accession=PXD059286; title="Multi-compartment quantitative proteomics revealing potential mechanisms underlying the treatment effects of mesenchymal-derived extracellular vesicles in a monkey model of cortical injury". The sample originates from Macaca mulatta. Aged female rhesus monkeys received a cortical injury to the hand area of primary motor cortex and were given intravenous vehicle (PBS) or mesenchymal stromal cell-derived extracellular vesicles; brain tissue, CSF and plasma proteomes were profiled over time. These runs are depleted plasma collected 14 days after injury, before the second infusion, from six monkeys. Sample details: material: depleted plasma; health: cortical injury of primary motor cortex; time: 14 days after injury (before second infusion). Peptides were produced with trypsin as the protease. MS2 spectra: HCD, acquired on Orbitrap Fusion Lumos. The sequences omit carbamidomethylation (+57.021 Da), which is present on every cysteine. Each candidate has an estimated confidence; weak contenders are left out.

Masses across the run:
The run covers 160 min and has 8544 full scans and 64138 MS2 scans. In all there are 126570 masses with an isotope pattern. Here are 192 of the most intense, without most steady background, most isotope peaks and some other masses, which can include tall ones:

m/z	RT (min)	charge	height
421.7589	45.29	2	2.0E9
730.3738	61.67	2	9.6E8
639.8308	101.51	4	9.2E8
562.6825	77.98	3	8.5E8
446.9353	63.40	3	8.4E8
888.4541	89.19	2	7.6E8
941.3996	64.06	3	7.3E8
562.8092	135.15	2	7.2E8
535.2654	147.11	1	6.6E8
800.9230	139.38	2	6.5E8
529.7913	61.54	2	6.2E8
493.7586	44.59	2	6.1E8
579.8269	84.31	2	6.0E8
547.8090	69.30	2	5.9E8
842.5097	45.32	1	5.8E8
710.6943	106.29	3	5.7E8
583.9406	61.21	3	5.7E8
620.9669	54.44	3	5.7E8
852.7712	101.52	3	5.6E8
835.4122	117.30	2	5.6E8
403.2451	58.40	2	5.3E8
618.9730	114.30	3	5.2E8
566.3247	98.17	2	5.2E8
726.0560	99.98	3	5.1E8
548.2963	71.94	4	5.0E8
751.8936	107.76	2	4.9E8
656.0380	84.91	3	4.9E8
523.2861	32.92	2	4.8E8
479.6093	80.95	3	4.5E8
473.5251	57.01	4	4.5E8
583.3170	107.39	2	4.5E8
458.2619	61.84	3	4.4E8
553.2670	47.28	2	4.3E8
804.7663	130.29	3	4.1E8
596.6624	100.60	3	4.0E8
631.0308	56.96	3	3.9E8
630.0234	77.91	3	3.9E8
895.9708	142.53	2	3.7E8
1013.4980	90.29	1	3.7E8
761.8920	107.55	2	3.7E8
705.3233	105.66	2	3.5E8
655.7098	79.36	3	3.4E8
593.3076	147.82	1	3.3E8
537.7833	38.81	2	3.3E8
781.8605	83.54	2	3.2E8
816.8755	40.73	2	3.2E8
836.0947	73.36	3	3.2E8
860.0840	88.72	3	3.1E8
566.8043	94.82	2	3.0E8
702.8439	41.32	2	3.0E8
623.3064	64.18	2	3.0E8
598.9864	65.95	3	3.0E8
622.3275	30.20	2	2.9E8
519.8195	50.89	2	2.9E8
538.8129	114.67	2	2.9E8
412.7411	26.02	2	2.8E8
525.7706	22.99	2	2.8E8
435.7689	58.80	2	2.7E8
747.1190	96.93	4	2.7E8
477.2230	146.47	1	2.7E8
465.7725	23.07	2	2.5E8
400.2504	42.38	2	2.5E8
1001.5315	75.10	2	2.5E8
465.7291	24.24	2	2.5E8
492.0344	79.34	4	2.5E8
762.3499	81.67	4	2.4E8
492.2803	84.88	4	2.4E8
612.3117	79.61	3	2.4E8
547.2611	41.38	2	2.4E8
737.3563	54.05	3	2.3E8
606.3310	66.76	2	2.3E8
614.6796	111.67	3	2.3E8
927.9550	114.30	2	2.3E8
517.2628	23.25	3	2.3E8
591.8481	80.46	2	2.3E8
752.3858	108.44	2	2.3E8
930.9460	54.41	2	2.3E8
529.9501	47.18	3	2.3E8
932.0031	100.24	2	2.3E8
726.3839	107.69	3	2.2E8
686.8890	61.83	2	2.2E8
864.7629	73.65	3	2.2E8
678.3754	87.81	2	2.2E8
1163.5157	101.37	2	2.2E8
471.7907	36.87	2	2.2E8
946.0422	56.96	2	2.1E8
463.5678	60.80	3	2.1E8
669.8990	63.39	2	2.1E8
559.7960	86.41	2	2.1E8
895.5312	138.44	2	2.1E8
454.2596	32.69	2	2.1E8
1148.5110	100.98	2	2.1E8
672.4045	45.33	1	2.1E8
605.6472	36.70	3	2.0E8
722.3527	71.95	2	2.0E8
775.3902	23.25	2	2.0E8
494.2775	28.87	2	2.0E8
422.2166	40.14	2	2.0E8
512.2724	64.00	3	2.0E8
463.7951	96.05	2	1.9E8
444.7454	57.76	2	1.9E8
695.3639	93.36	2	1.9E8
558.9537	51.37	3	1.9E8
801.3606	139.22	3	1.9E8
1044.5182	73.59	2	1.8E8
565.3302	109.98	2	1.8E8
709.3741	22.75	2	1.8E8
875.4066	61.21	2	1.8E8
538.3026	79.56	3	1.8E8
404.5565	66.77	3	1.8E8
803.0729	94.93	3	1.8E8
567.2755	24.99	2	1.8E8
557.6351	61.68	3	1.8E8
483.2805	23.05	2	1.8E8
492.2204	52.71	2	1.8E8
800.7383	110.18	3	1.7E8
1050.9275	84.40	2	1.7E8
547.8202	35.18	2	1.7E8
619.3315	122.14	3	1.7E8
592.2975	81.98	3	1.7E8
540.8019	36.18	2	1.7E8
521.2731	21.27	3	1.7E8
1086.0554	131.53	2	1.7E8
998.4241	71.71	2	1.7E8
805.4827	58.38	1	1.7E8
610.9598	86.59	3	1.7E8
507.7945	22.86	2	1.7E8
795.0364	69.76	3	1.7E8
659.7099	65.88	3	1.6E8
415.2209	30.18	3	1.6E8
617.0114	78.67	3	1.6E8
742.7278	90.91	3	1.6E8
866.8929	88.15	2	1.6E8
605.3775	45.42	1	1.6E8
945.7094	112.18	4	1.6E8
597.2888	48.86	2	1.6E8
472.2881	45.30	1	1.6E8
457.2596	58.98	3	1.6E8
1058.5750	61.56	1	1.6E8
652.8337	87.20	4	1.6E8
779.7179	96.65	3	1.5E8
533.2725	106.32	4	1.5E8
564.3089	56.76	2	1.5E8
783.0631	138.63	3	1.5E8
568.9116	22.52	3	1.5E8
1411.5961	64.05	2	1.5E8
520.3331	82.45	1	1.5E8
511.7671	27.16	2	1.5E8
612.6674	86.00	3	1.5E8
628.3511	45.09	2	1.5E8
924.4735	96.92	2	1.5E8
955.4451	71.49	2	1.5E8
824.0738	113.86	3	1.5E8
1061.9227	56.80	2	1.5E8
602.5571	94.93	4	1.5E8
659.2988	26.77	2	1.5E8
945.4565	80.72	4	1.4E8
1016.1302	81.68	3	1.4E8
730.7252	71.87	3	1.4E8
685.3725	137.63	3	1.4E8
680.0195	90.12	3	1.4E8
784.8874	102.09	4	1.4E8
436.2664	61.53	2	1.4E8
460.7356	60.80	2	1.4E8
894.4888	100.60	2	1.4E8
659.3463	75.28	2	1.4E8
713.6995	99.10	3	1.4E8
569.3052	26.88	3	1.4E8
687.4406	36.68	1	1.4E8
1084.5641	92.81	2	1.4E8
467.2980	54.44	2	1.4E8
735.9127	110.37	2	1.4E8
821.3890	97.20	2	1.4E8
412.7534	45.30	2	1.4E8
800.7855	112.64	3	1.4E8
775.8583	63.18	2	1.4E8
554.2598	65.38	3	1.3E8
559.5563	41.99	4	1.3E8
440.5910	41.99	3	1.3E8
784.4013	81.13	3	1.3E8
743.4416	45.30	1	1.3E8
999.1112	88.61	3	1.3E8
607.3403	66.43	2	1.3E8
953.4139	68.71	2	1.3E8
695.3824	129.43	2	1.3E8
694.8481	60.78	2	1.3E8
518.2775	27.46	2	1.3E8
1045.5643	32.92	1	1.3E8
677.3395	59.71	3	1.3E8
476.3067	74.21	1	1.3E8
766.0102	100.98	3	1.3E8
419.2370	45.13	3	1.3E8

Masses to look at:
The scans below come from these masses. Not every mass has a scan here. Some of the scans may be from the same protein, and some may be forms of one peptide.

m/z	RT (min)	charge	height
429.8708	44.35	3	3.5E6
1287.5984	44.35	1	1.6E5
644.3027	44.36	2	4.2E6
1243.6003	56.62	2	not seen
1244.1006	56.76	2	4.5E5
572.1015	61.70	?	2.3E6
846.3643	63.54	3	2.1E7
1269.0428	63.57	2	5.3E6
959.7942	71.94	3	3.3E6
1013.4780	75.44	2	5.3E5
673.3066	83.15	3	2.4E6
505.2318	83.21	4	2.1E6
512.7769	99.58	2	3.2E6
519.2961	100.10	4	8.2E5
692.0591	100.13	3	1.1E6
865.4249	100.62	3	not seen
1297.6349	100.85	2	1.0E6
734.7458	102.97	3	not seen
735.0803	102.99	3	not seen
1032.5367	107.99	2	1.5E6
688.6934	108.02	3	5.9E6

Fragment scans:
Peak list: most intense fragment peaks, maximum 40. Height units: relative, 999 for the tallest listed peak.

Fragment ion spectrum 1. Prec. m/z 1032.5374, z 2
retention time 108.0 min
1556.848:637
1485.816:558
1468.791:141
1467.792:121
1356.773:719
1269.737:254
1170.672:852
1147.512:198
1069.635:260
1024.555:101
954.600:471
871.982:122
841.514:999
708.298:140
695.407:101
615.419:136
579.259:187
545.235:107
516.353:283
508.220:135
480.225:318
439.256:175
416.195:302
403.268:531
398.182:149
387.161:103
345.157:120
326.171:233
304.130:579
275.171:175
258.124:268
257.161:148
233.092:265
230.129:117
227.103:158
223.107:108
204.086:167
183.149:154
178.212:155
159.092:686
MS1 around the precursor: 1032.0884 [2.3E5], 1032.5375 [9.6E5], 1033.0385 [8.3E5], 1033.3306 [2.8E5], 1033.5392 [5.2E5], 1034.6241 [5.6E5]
Candidate peptides:
  YSAWAESVTDLPEVIKQK (very high, 99%)
From: Complement component C7 (C7, A0A1D5Q0A8)
Peaks accounted for:
immonium W: 159.09
a2: 223.11
PE internal: 227.10
AW-CO internal: 230.13
b2-H2O: 233.09
y2-H2O: 257.16
AW internal: 258.12
y2: 275.17
b3-H2O: 304.13
DLP internal: 326.17
SAW internal: 345.16
y3: 403.27
SAWA internal: 416.20
LPEV internal: 439.26
a4: 480.23
b4: 508.22
y4: 516.35
b5: 579.26
y5: 615.42
PEVIKQ internal: 695.41
b6: 708.30
y7: 841.51
y8: 954.60
y9: 1069.64
y10: 1170.67
y11: 1269.74
y12: 1356.77
y13-H2O: 1467.79
y13-NH3: 1468.79
y13: 1485.82
y14: 1556.85

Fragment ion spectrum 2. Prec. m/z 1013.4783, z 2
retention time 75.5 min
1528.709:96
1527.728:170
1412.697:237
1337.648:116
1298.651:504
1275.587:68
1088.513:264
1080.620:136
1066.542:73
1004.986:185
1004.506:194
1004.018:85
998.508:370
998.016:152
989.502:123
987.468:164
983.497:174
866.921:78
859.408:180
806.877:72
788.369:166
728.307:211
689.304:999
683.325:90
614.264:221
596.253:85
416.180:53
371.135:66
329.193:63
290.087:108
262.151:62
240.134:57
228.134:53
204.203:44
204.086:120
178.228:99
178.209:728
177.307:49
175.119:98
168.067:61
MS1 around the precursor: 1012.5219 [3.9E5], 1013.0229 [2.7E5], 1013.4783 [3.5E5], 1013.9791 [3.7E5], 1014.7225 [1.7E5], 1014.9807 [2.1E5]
Candidate peptides:
  CVQ[-17.0265]KDNPLTQAVPECQR (moderate, 75%)
From: Complement component C7 (C7, A0A1D5Q0A8), if the peptide is right
Peaks accounted for:
y1: 175.12
Q[-17.0265]K internal: 240.13
b3: 371.14
b5-H2O: 596.25
b5: 614.26
y5: 689.30
b6: 728.31
y6: 788.37
y7: 859.41
y8: 987.47
y9: 1088.51
y11: 1298.65
b12: 1337.65
y12: 1412.70
y13: 1527.73

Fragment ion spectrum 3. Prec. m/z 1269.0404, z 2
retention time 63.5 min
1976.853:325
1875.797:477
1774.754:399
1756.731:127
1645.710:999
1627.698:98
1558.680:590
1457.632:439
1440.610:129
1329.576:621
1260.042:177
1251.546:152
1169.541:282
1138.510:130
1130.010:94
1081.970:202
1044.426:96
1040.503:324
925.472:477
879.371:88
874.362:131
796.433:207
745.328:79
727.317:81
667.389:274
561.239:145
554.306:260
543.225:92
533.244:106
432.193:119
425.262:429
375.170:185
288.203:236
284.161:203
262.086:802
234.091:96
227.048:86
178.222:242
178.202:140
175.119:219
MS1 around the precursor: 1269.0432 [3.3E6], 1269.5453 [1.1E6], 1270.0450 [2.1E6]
Candidate peptides:
  TCIGETTESTQCEDEELEHLR (very high, 99%)
From: Complement component C7 (C7, A0A1D5Q0A8)
Peaks accounted for:
y1: 175.12
a2: 234.09
b2: 262.09
y2: 288.20
b3: 375.17
y3: 425.26
b4: 432.19
b5-H2O: 543.23
y4: 554.31
b5: 561.24
y5: 667.39
y6: 796.43
b8-H2O: 874.36
y14-NH3++: 879.37
y7: 925.47
y8: 1040.50
y18++: 1081.97
y19++: 1138.51
y9: 1169.54
precursor-H2O++: 1260.04
y10: 1329.58
y11-NH3: 1440.61
y11: 1457.63
y12: 1558.68
y13-H2O: 1627.70
y13: 1645.71
y14-H2O: 1756.73
y14: 1774.75
y15: 1875.80
y16: 1976.85

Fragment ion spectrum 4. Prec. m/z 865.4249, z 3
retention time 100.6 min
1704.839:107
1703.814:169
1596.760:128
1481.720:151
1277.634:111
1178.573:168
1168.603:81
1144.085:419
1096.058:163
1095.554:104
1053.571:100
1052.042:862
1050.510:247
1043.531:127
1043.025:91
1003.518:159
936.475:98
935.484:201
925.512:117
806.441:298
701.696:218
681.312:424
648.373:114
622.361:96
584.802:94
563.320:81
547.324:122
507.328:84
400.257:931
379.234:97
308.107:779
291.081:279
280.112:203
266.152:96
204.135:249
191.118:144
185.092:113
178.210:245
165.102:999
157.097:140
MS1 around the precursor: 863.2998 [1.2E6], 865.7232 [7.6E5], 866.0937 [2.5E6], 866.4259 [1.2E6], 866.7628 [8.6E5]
Candidate peptides:
  FCPSPPALKDGFVQDEGTTFPVGK (very high, 99%)
From: Complement component C7 (C7, A0A1D5Q0A8)
Peaks accounted for:
VG internal: 157.10
PS internal: 185.09
y2: 204.14
PPA internal: 266.15
a2: 280.11
b2: 308.11
PPAL internal: 379.23
y4: 400.26
PPALK internal: 507.33
y5: 547.32
PSPPAL internal: 563.32
PPALKD internal: 622.36
y6: 648.37
y8: 806.44
y9: 935.48
y19++: 1003.52
y20-H2O++: 1043.03
y20-NH3++: 1043.53
y10: 1050.51
y20++: 1052.04
y21++: 1095.55
y21++ isotope: 1096.06
y22++: 1144.09
y11: 1178.57
y12: 1277.63
y14: 1481.72
y15: 1596.76

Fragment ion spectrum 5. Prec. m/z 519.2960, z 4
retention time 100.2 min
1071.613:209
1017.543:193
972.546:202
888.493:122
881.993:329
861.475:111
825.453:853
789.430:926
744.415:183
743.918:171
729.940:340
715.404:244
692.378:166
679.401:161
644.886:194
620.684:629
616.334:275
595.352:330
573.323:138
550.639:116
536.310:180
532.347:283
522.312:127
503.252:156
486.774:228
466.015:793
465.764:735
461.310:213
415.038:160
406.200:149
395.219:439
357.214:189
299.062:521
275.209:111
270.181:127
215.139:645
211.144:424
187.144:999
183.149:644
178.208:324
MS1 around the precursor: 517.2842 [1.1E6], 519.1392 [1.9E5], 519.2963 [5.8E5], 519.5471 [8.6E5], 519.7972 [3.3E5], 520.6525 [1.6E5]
Candidate peptides:
  LTPLYELVKEVPCASVKK (very high, 99%)
From: Complement component C7 (C7, A0A1D5Q0A8)
Peaks accounted for:
PL-CO internal: 183.15
a2: 187.14
PL internal: 211.14
b2: 215.14
y2: 275.21
VKE internal: 357.21
y7++: 395.22
LYE internal: 406.20
y4: 461.31
y16++++: 465.76
y16++++ isotope: 466.02
PLYE internal: 503.25
y5: 532.35
y14+++: 550.64
y10++: 573.32
PLYEL internal: 616.33
y16+++: 620.68
y12++: 679.40
y6: 692.38
PLYELV internal: 715.40
y13++: 743.92
y13++ isotope: 744.42
y7: 789.43
y14++: 825.45
y15++: 881.99
y8: 888.49
y9: 1017.54

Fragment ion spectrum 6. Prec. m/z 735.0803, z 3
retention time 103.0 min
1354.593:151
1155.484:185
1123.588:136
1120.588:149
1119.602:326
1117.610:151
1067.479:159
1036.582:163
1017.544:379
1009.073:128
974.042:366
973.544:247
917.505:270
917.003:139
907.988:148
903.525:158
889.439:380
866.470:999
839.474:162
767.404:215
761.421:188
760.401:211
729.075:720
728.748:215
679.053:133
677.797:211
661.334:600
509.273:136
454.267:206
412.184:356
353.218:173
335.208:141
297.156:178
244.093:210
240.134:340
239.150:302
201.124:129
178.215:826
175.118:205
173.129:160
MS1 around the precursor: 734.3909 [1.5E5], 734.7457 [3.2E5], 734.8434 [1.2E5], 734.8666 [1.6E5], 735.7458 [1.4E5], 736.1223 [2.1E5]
Candidate peptides:
  QKLTPLYELVKEVPCASVK isolated at M+1 (high, 90%)
From: Complement component C7 (C7, A0A1D5Q0A8)
Peaks accounted for:
b2-H2O: 239.15
b2-NH3: 240.13
b3-NH3: 353.22
b4-NH3: 454.27
y9++: 509.27
y6: 661.33
precursor-H2O+++: 728.75
precursor-NH3+++: 729.08
y7: 760.40
y15++: 866.47
y8: 889.44
y16-H2O++: 907.99
y16++: 917.00
y16++ isotope: 917.51
b8: 973.54
y9: 1017.54

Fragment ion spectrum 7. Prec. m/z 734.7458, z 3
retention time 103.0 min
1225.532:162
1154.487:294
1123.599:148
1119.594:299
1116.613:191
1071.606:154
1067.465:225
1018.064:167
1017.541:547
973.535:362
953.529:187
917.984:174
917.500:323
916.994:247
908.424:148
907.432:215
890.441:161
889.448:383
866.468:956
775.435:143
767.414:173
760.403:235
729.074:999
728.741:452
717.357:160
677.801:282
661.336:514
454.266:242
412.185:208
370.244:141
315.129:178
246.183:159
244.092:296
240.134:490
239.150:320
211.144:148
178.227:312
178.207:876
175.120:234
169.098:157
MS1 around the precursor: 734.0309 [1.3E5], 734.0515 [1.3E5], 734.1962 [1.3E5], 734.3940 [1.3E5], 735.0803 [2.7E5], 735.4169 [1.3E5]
Candidate peptides:
  QKLTPLYELVKEVPCASVK (very high, 99%)
From: Complement component C7 (C7, A0A1D5Q0A8)
Peaks accounted for:
PL internal: 211.14
b2-H2O: 239.15
b2-NH3: 240.13
y2: 246.18
b3: 370.24
b4-NH3: 454.27
y6: 661.34
precursor-H2O+++: 728.74
precursor-NH3+++: 729.07
y7: 760.40
y15++: 866.47
y8: 889.45
y16++: 916.99
y16++ isotope: 917.50
b8: 973.54
y9: 1017.54
y10: 1116.61

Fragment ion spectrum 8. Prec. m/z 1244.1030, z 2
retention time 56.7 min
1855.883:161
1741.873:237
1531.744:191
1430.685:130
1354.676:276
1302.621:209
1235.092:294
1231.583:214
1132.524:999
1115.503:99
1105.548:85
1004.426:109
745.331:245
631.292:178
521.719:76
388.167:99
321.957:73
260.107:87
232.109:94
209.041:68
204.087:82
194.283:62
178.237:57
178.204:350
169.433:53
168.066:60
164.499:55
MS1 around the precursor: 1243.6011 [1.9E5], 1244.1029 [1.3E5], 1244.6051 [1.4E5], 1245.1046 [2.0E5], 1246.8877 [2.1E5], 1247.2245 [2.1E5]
Candidate peptides:
  CVQKDNPLTQAVPECQRWEK isolated at M+1 (high, 90%)
From: Complement component C7 (C7, A0A1D5Q0A8)
Peaks accounted for:
a2: 232.11
b2: 260.11
b3: 388.17
b5: 631.29
b6: 745.33
y18-NH3++: 1105.55
y8-NH3: 1115.50
y8: 1132.52
y9: 1231.58
precursor-NH3++: 1235.09
y10: 1302.62
b12: 1354.68
y11: 1430.69
y12: 1531.74
y14: 1741.87
y15: 1855.88

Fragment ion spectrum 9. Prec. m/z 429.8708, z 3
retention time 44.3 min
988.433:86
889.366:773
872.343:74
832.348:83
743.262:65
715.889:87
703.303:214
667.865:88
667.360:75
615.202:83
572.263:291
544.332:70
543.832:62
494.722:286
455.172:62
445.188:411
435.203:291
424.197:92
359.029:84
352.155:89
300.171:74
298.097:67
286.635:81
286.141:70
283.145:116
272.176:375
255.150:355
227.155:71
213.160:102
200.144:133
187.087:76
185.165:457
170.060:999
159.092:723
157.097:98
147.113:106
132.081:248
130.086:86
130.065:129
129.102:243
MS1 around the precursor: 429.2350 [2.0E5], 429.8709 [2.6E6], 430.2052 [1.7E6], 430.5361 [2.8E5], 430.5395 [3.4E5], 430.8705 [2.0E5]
Candidate peptides:
  WLVGEMHCQK (very high, 99%)
From: Complement component C7 (C7, A0A1D5Q0A8)
Peaks accounted for:
y1-H2O: 129.10
y1-NH3: 130.09
y1: 147.11
VG internal: 157.10
immonium W: 159.09
LV-CO internal: 185.17
LV internal: 213.16
a2: 272.18
VGE internal: 286.14
y4++: 286.64
HC internal: 298.10
b2: 300.17
y5++: 352.16
precursor-NH3+++: 424.20
y3: 435.20
y7++: 445.19
GEMH internal: 455.17
y8++: 494.72
y4: 572.26
y5: 703.30
y6: 832.35
y7-NH3: 872.34
y7: 889.37
y8: 988.43

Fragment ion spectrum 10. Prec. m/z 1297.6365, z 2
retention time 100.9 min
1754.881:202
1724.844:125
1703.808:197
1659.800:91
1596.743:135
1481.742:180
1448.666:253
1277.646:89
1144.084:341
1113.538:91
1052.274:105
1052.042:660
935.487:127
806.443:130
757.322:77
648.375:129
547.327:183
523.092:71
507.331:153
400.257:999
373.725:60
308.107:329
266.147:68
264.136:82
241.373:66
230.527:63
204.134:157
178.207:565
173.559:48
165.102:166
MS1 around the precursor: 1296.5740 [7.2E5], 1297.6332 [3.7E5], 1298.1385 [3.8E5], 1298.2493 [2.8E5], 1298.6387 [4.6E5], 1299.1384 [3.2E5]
Same neutral mass as scan 4, at another charge and at about the same time. Recurring here: scan 4's y6, y8, y9, y12, y14, y15, y20++ and y22++.
Candidate peptides:
  FCPSPPALKDGFVQDEGTTFPVGK (very high, 99%)
From: Complement component C7 (C7, A0A1D5Q0A8)
Peaks accounted for:
y2: 204.13
b2: 308.11
y4: 400.26
PPALK internal: 507.33
y5: 547.33
y6: 648.38
b7: 757.32
y8: 806.44
y9: 935.49
y20++: 1052.04
b10: 1113.54
y22++: 1144.08
y12: 1277.65
y14: 1481.74
y15: 1596.74
b15: 1659.80
y16: 1724.84

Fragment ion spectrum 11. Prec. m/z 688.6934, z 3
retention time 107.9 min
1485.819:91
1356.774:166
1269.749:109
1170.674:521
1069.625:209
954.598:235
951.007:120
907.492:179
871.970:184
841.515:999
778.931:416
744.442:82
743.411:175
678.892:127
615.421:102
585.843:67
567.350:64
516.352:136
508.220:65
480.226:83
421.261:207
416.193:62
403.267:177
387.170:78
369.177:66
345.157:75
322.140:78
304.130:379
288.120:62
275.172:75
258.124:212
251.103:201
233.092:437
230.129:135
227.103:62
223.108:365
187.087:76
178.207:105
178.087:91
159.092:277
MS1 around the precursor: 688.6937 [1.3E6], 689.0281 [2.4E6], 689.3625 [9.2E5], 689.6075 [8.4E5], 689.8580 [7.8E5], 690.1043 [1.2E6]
The same neutral mass as scan 1, at another charge and at about the same time. The peaks in common include scan 1's y5, y7, y8, y9, y10, y11, y12 and y13.
Candidate peptides:
  YSAWAESVTDLPEVIKQK (very high, 99%)
From: Complement component C7 (C7, A0A1D5Q0A8)
Peaks accounted for:
immonium W: 159.09
a2: 223.11
PE internal: 227.10
AW-CO internal: 230.13
b2-H2O: 233.09
b2: 251.10
AW internal: 258.12
y2: 275.17
AES internal: 288.12
b3-H2O: 304.13
b3: 322.14
SAW internal: 345.16
WAE internal: 387.17
y3: 403.27
SAWA internal: 416.19
y7++: 421.26
a4: 480.23
b4: 508.22
y4: 516.35
PEVIK internal: 567.35
y10++: 585.84
y5: 615.42
y12++: 678.89
y13++: 743.41
y14++: 778.93
y7: 841.52
y15++: 871.97
y16++: 907.49
y17++: 951.01
y8: 954.60
y9: 1069.63
y10: 1170.67
y11: 1269.75
y12: 1356.77
y13: 1485.82

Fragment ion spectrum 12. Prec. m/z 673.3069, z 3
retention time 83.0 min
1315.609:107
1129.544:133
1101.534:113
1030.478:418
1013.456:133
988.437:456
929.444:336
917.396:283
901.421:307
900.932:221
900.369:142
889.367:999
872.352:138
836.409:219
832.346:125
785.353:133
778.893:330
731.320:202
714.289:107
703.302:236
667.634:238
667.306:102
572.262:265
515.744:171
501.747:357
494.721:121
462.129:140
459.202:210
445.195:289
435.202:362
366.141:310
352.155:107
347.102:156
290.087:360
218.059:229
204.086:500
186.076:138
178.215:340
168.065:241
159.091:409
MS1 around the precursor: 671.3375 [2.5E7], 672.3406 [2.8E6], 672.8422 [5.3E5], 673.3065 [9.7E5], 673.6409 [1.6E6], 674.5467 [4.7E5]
Against scan 9, this peptide measures about 730.31 Da heavier. The peaks in common include scan 9's y3, y4, y5, y5++, y6, y7, y8 and y8++. Moved by the same mass: scan 9's b2 to 1030.48 (b8 here).
Candidate peptides:
  CGEDLRWLVGEMHCQK (very high, 99%)
From: Complement component C7 (C7, A0A1D5Q0A8)
Peaks accounted for:
immonium W: 159.09
b2: 218.06
b3: 347.10
y5++: 352.16
y3: 435.20
b7++: 459.20
b4: 462.13
y8++: 494.72
b8++: 515.74
y4: 572.26
precursor-H2O+++: 667.31
precursor-NH3+++: 667.63
y5: 703.30
b6-NH3: 714.29
b6: 731.32
y12++: 778.89
y6: 832.35
y13++: 836.41
y7: 889.37
b7-NH3: 900.37
y14++: 900.93
b7: 917.40
y15++: 929.44
y8: 988.44
b8-NH3: 1013.46
b8: 1030.48
b9: 1129.54
b11: 1315.61

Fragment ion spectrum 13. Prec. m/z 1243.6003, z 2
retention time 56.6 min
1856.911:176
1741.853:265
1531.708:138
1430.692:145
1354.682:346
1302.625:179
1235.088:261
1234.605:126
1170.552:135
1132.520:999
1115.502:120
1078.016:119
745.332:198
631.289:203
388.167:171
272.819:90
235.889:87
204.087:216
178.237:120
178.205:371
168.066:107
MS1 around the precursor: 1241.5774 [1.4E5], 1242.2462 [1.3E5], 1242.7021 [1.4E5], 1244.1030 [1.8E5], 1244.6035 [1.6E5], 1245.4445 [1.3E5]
Candidate peptides:
  CVQKDNPLTQAVPECQRWEK (high, 90%)
From: Complement component C7 (C7, A0A1D5Q0A8)
Peaks accounted for:
b3: 388.17
b5: 631.29
b6: 745.33
y8-NH3: 1115.50
y8: 1132.52
b19++: 1170.55
precursor-H2O++: 1234.61
precursor-NH3++: 1235.09
y10: 1302.63
b12: 1354.68
y11: 1430.69
y14: 1741.85

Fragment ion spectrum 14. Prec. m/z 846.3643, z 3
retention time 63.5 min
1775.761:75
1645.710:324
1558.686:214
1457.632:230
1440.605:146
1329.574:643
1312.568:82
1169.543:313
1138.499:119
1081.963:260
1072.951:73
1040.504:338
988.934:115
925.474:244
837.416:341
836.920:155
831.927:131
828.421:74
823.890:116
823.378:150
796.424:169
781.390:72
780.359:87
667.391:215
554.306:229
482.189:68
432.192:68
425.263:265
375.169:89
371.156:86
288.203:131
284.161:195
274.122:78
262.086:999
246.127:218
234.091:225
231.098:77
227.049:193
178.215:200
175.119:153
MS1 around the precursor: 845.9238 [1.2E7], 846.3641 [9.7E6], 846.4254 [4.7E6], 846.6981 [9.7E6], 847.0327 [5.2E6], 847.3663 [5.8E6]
The same neutral mass as scan 3, at another charge and at about the same time. The peaks in common include scan 3's y8, y9, y10, y11, y12, y13, y18++ and y19++.
Candidate peptides:
  TCIGETTESTQCEDEELEHLR (very high, 99%)
From: Complement component C7 (C7, A0A1D5Q0A8)
Peaks accounted for:
y1: 175.12
ET internal: 231.10
a2: 234.09
CI-CO internal: 246.13
b2: 262.09
CI internal: 274.12
y2: 288.20
b3: 375.17
y3: 425.26
b4: 432.19
y4: 554.31
y5: 667.39
y6: 796.42
y7: 925.47
y16++: 988.93
y8: 1040.50
y18-H2O++: 1072.95
y18++: 1081.96
y19++: 1138.50
y9: 1169.54
y10: 1329.57
y11-NH3: 1440.61
y11: 1457.63
y12: 1558.69
y13: 1645.71

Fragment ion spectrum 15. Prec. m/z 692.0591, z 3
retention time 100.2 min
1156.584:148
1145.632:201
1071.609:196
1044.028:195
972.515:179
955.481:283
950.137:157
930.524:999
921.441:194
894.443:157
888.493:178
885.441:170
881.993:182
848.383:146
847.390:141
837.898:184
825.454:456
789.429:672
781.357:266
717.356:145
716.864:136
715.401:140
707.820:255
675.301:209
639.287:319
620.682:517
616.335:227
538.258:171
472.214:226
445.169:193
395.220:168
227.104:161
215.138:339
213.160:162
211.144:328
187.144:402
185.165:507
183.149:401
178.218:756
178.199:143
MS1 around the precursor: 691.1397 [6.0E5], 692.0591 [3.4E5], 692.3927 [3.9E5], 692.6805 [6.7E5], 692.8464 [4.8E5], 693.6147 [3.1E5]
The same neutral mass as scan 5, at another charge and at about the same time. Shared peaks include scan 5's b2, y7, y7++, y8, y14++, y15++ and y16+++.
Candidate peptides:
  LTPLYELVKEVPCASVKK (high, 90%)
From: Complement component C7 (C7, A0A1D5Q0A8)
Peaks accounted for:
a2: 187.14
b2: 215.14
y7++: 395.22
PLYEL internal: 616.34
y16+++: 620.68
PLYELV internal: 715.40
y7: 789.43
y14++: 825.45
y15++: 881.99
y8: 888.49
y16++: 930.52
y17-NH3++: 972.52
y10: 1145.63

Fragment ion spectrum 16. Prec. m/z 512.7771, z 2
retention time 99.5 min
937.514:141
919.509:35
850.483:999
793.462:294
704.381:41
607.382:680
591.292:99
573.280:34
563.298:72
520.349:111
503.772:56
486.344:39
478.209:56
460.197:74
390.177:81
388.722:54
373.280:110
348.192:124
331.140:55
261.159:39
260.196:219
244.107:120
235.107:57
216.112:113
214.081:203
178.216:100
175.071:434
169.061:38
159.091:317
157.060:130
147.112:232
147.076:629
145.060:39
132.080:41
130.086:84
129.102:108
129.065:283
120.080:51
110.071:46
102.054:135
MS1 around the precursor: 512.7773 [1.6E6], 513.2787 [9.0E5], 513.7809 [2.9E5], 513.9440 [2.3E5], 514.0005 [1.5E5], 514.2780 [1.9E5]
Candidate peptides:
  SSGWSFIIK (very high, 99%)
From: Complement component C7 (C7, A0A1D5Q0A8)
Peaks accounted for:
immonium F: 120.08
y1-H2O: 129.10
y1-NH3: 130.09
SG internal: 145.06
a2: 147.08
y1: 147.11
b2-H2O: 157.06
immonium W: 159.09
b2: 175.07
b3-H2O: 214.08
GW-CO internal: 216.11
SF internal: 235.11
GW internal: 244.11
y2: 260.20
FI internal: 261.16
SGW internal: 331.14
SFI internal: 348.19
y3: 373.28
y6-NH3++: 388.72
GWSF internal: 478.21
precursor-H2O++: 503.77
y4: 520.35
y5: 607.38
y6: 793.46
y7: 850.48
y8-H2O: 919.51
y8: 937.51

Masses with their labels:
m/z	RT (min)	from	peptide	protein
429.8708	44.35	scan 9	WLVGEMHCQK	Complement component C7 (A0A1D5Q0A8)
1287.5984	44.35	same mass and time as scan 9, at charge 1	WLVGEMHCQK	Complement component C7 (A0A1D5Q0A8)
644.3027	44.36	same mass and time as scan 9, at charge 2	WLVGEMHCQK	Complement component C7 (A0A1D5Q0A8)
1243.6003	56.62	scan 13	CVQKDNPLTQAVPECQRWEK	Complement component C7 (A0A1D5Q0A8)
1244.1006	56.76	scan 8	CVQKDNPLTQAVPECQRWEK isolated at M+1	Complement component C7 (A0A1D5Q0A8)
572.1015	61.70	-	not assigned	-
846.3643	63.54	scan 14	TCIGETTESTQCEDEELEHLR	Complement component C7 (A0A1D5Q0A8)
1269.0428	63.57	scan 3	TCIGETTESTQCEDEELEHLR	Complement component C7 (A0A1D5Q0A8)
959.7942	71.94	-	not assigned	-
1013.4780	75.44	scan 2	CVQ[-17.0265]KDNPLTQAVPECQR (uncertain)	Complement component C7 (A0A1D5Q0A8), if the peptide is right
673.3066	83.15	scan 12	CGEDLRWLVGEMHCQK	Complement component C7 (A0A1D5Q0A8)
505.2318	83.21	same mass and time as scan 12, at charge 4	CGEDLRWLVGEMHCQK	Complement component C7 (A0A1D5Q0A8)
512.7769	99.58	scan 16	SSGWSFIIK	Complement component C7 (A0A1D5Q0A8)
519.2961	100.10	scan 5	LTPLYELVKEVPCASVKK	Complement component C7 (A0A1D5Q0A8)
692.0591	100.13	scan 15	LTPLYELVKEVPCASVKK	Complement component C7 (A0A1D5Q0A8)
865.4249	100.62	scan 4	FCPSPPALKDGFVQDEGTTFPVGK	Complement component C7 (A0A1D5Q0A8)
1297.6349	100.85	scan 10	FCPSPPALKDGFVQDEGTTFPVGK	Complement component C7 (A0A1D5Q0A8)
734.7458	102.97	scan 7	QKLTPLYELVKEVPCASVK	Complement component C7 (A0A1D5Q0A8)
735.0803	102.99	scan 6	QKLTPLYELVKEVPCASVK isolated at M+1	Complement component C7 (A0A1D5Q0A8)
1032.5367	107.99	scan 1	YSAWAESVTDLPEVIKQK	Complement component C7 (A0A1D5Q0A8)
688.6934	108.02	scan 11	YSAWAESVTDLPEVIKQK	Complement component C7 (A0A1D5Q0A8)

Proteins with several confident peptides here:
- Scans 1, 3, 4, 5, 6, 7, 8, 9, 10, 11, 12, 13, 14, 15 and 16: 9 peptides of Complement component C7 (C7, A0A1D5Q0A8). These scans cover residues 351-359, 415-450, 546-566, 582-605, 625-640 and 700-719 of its 855 residues. Scan 2 may belong here too.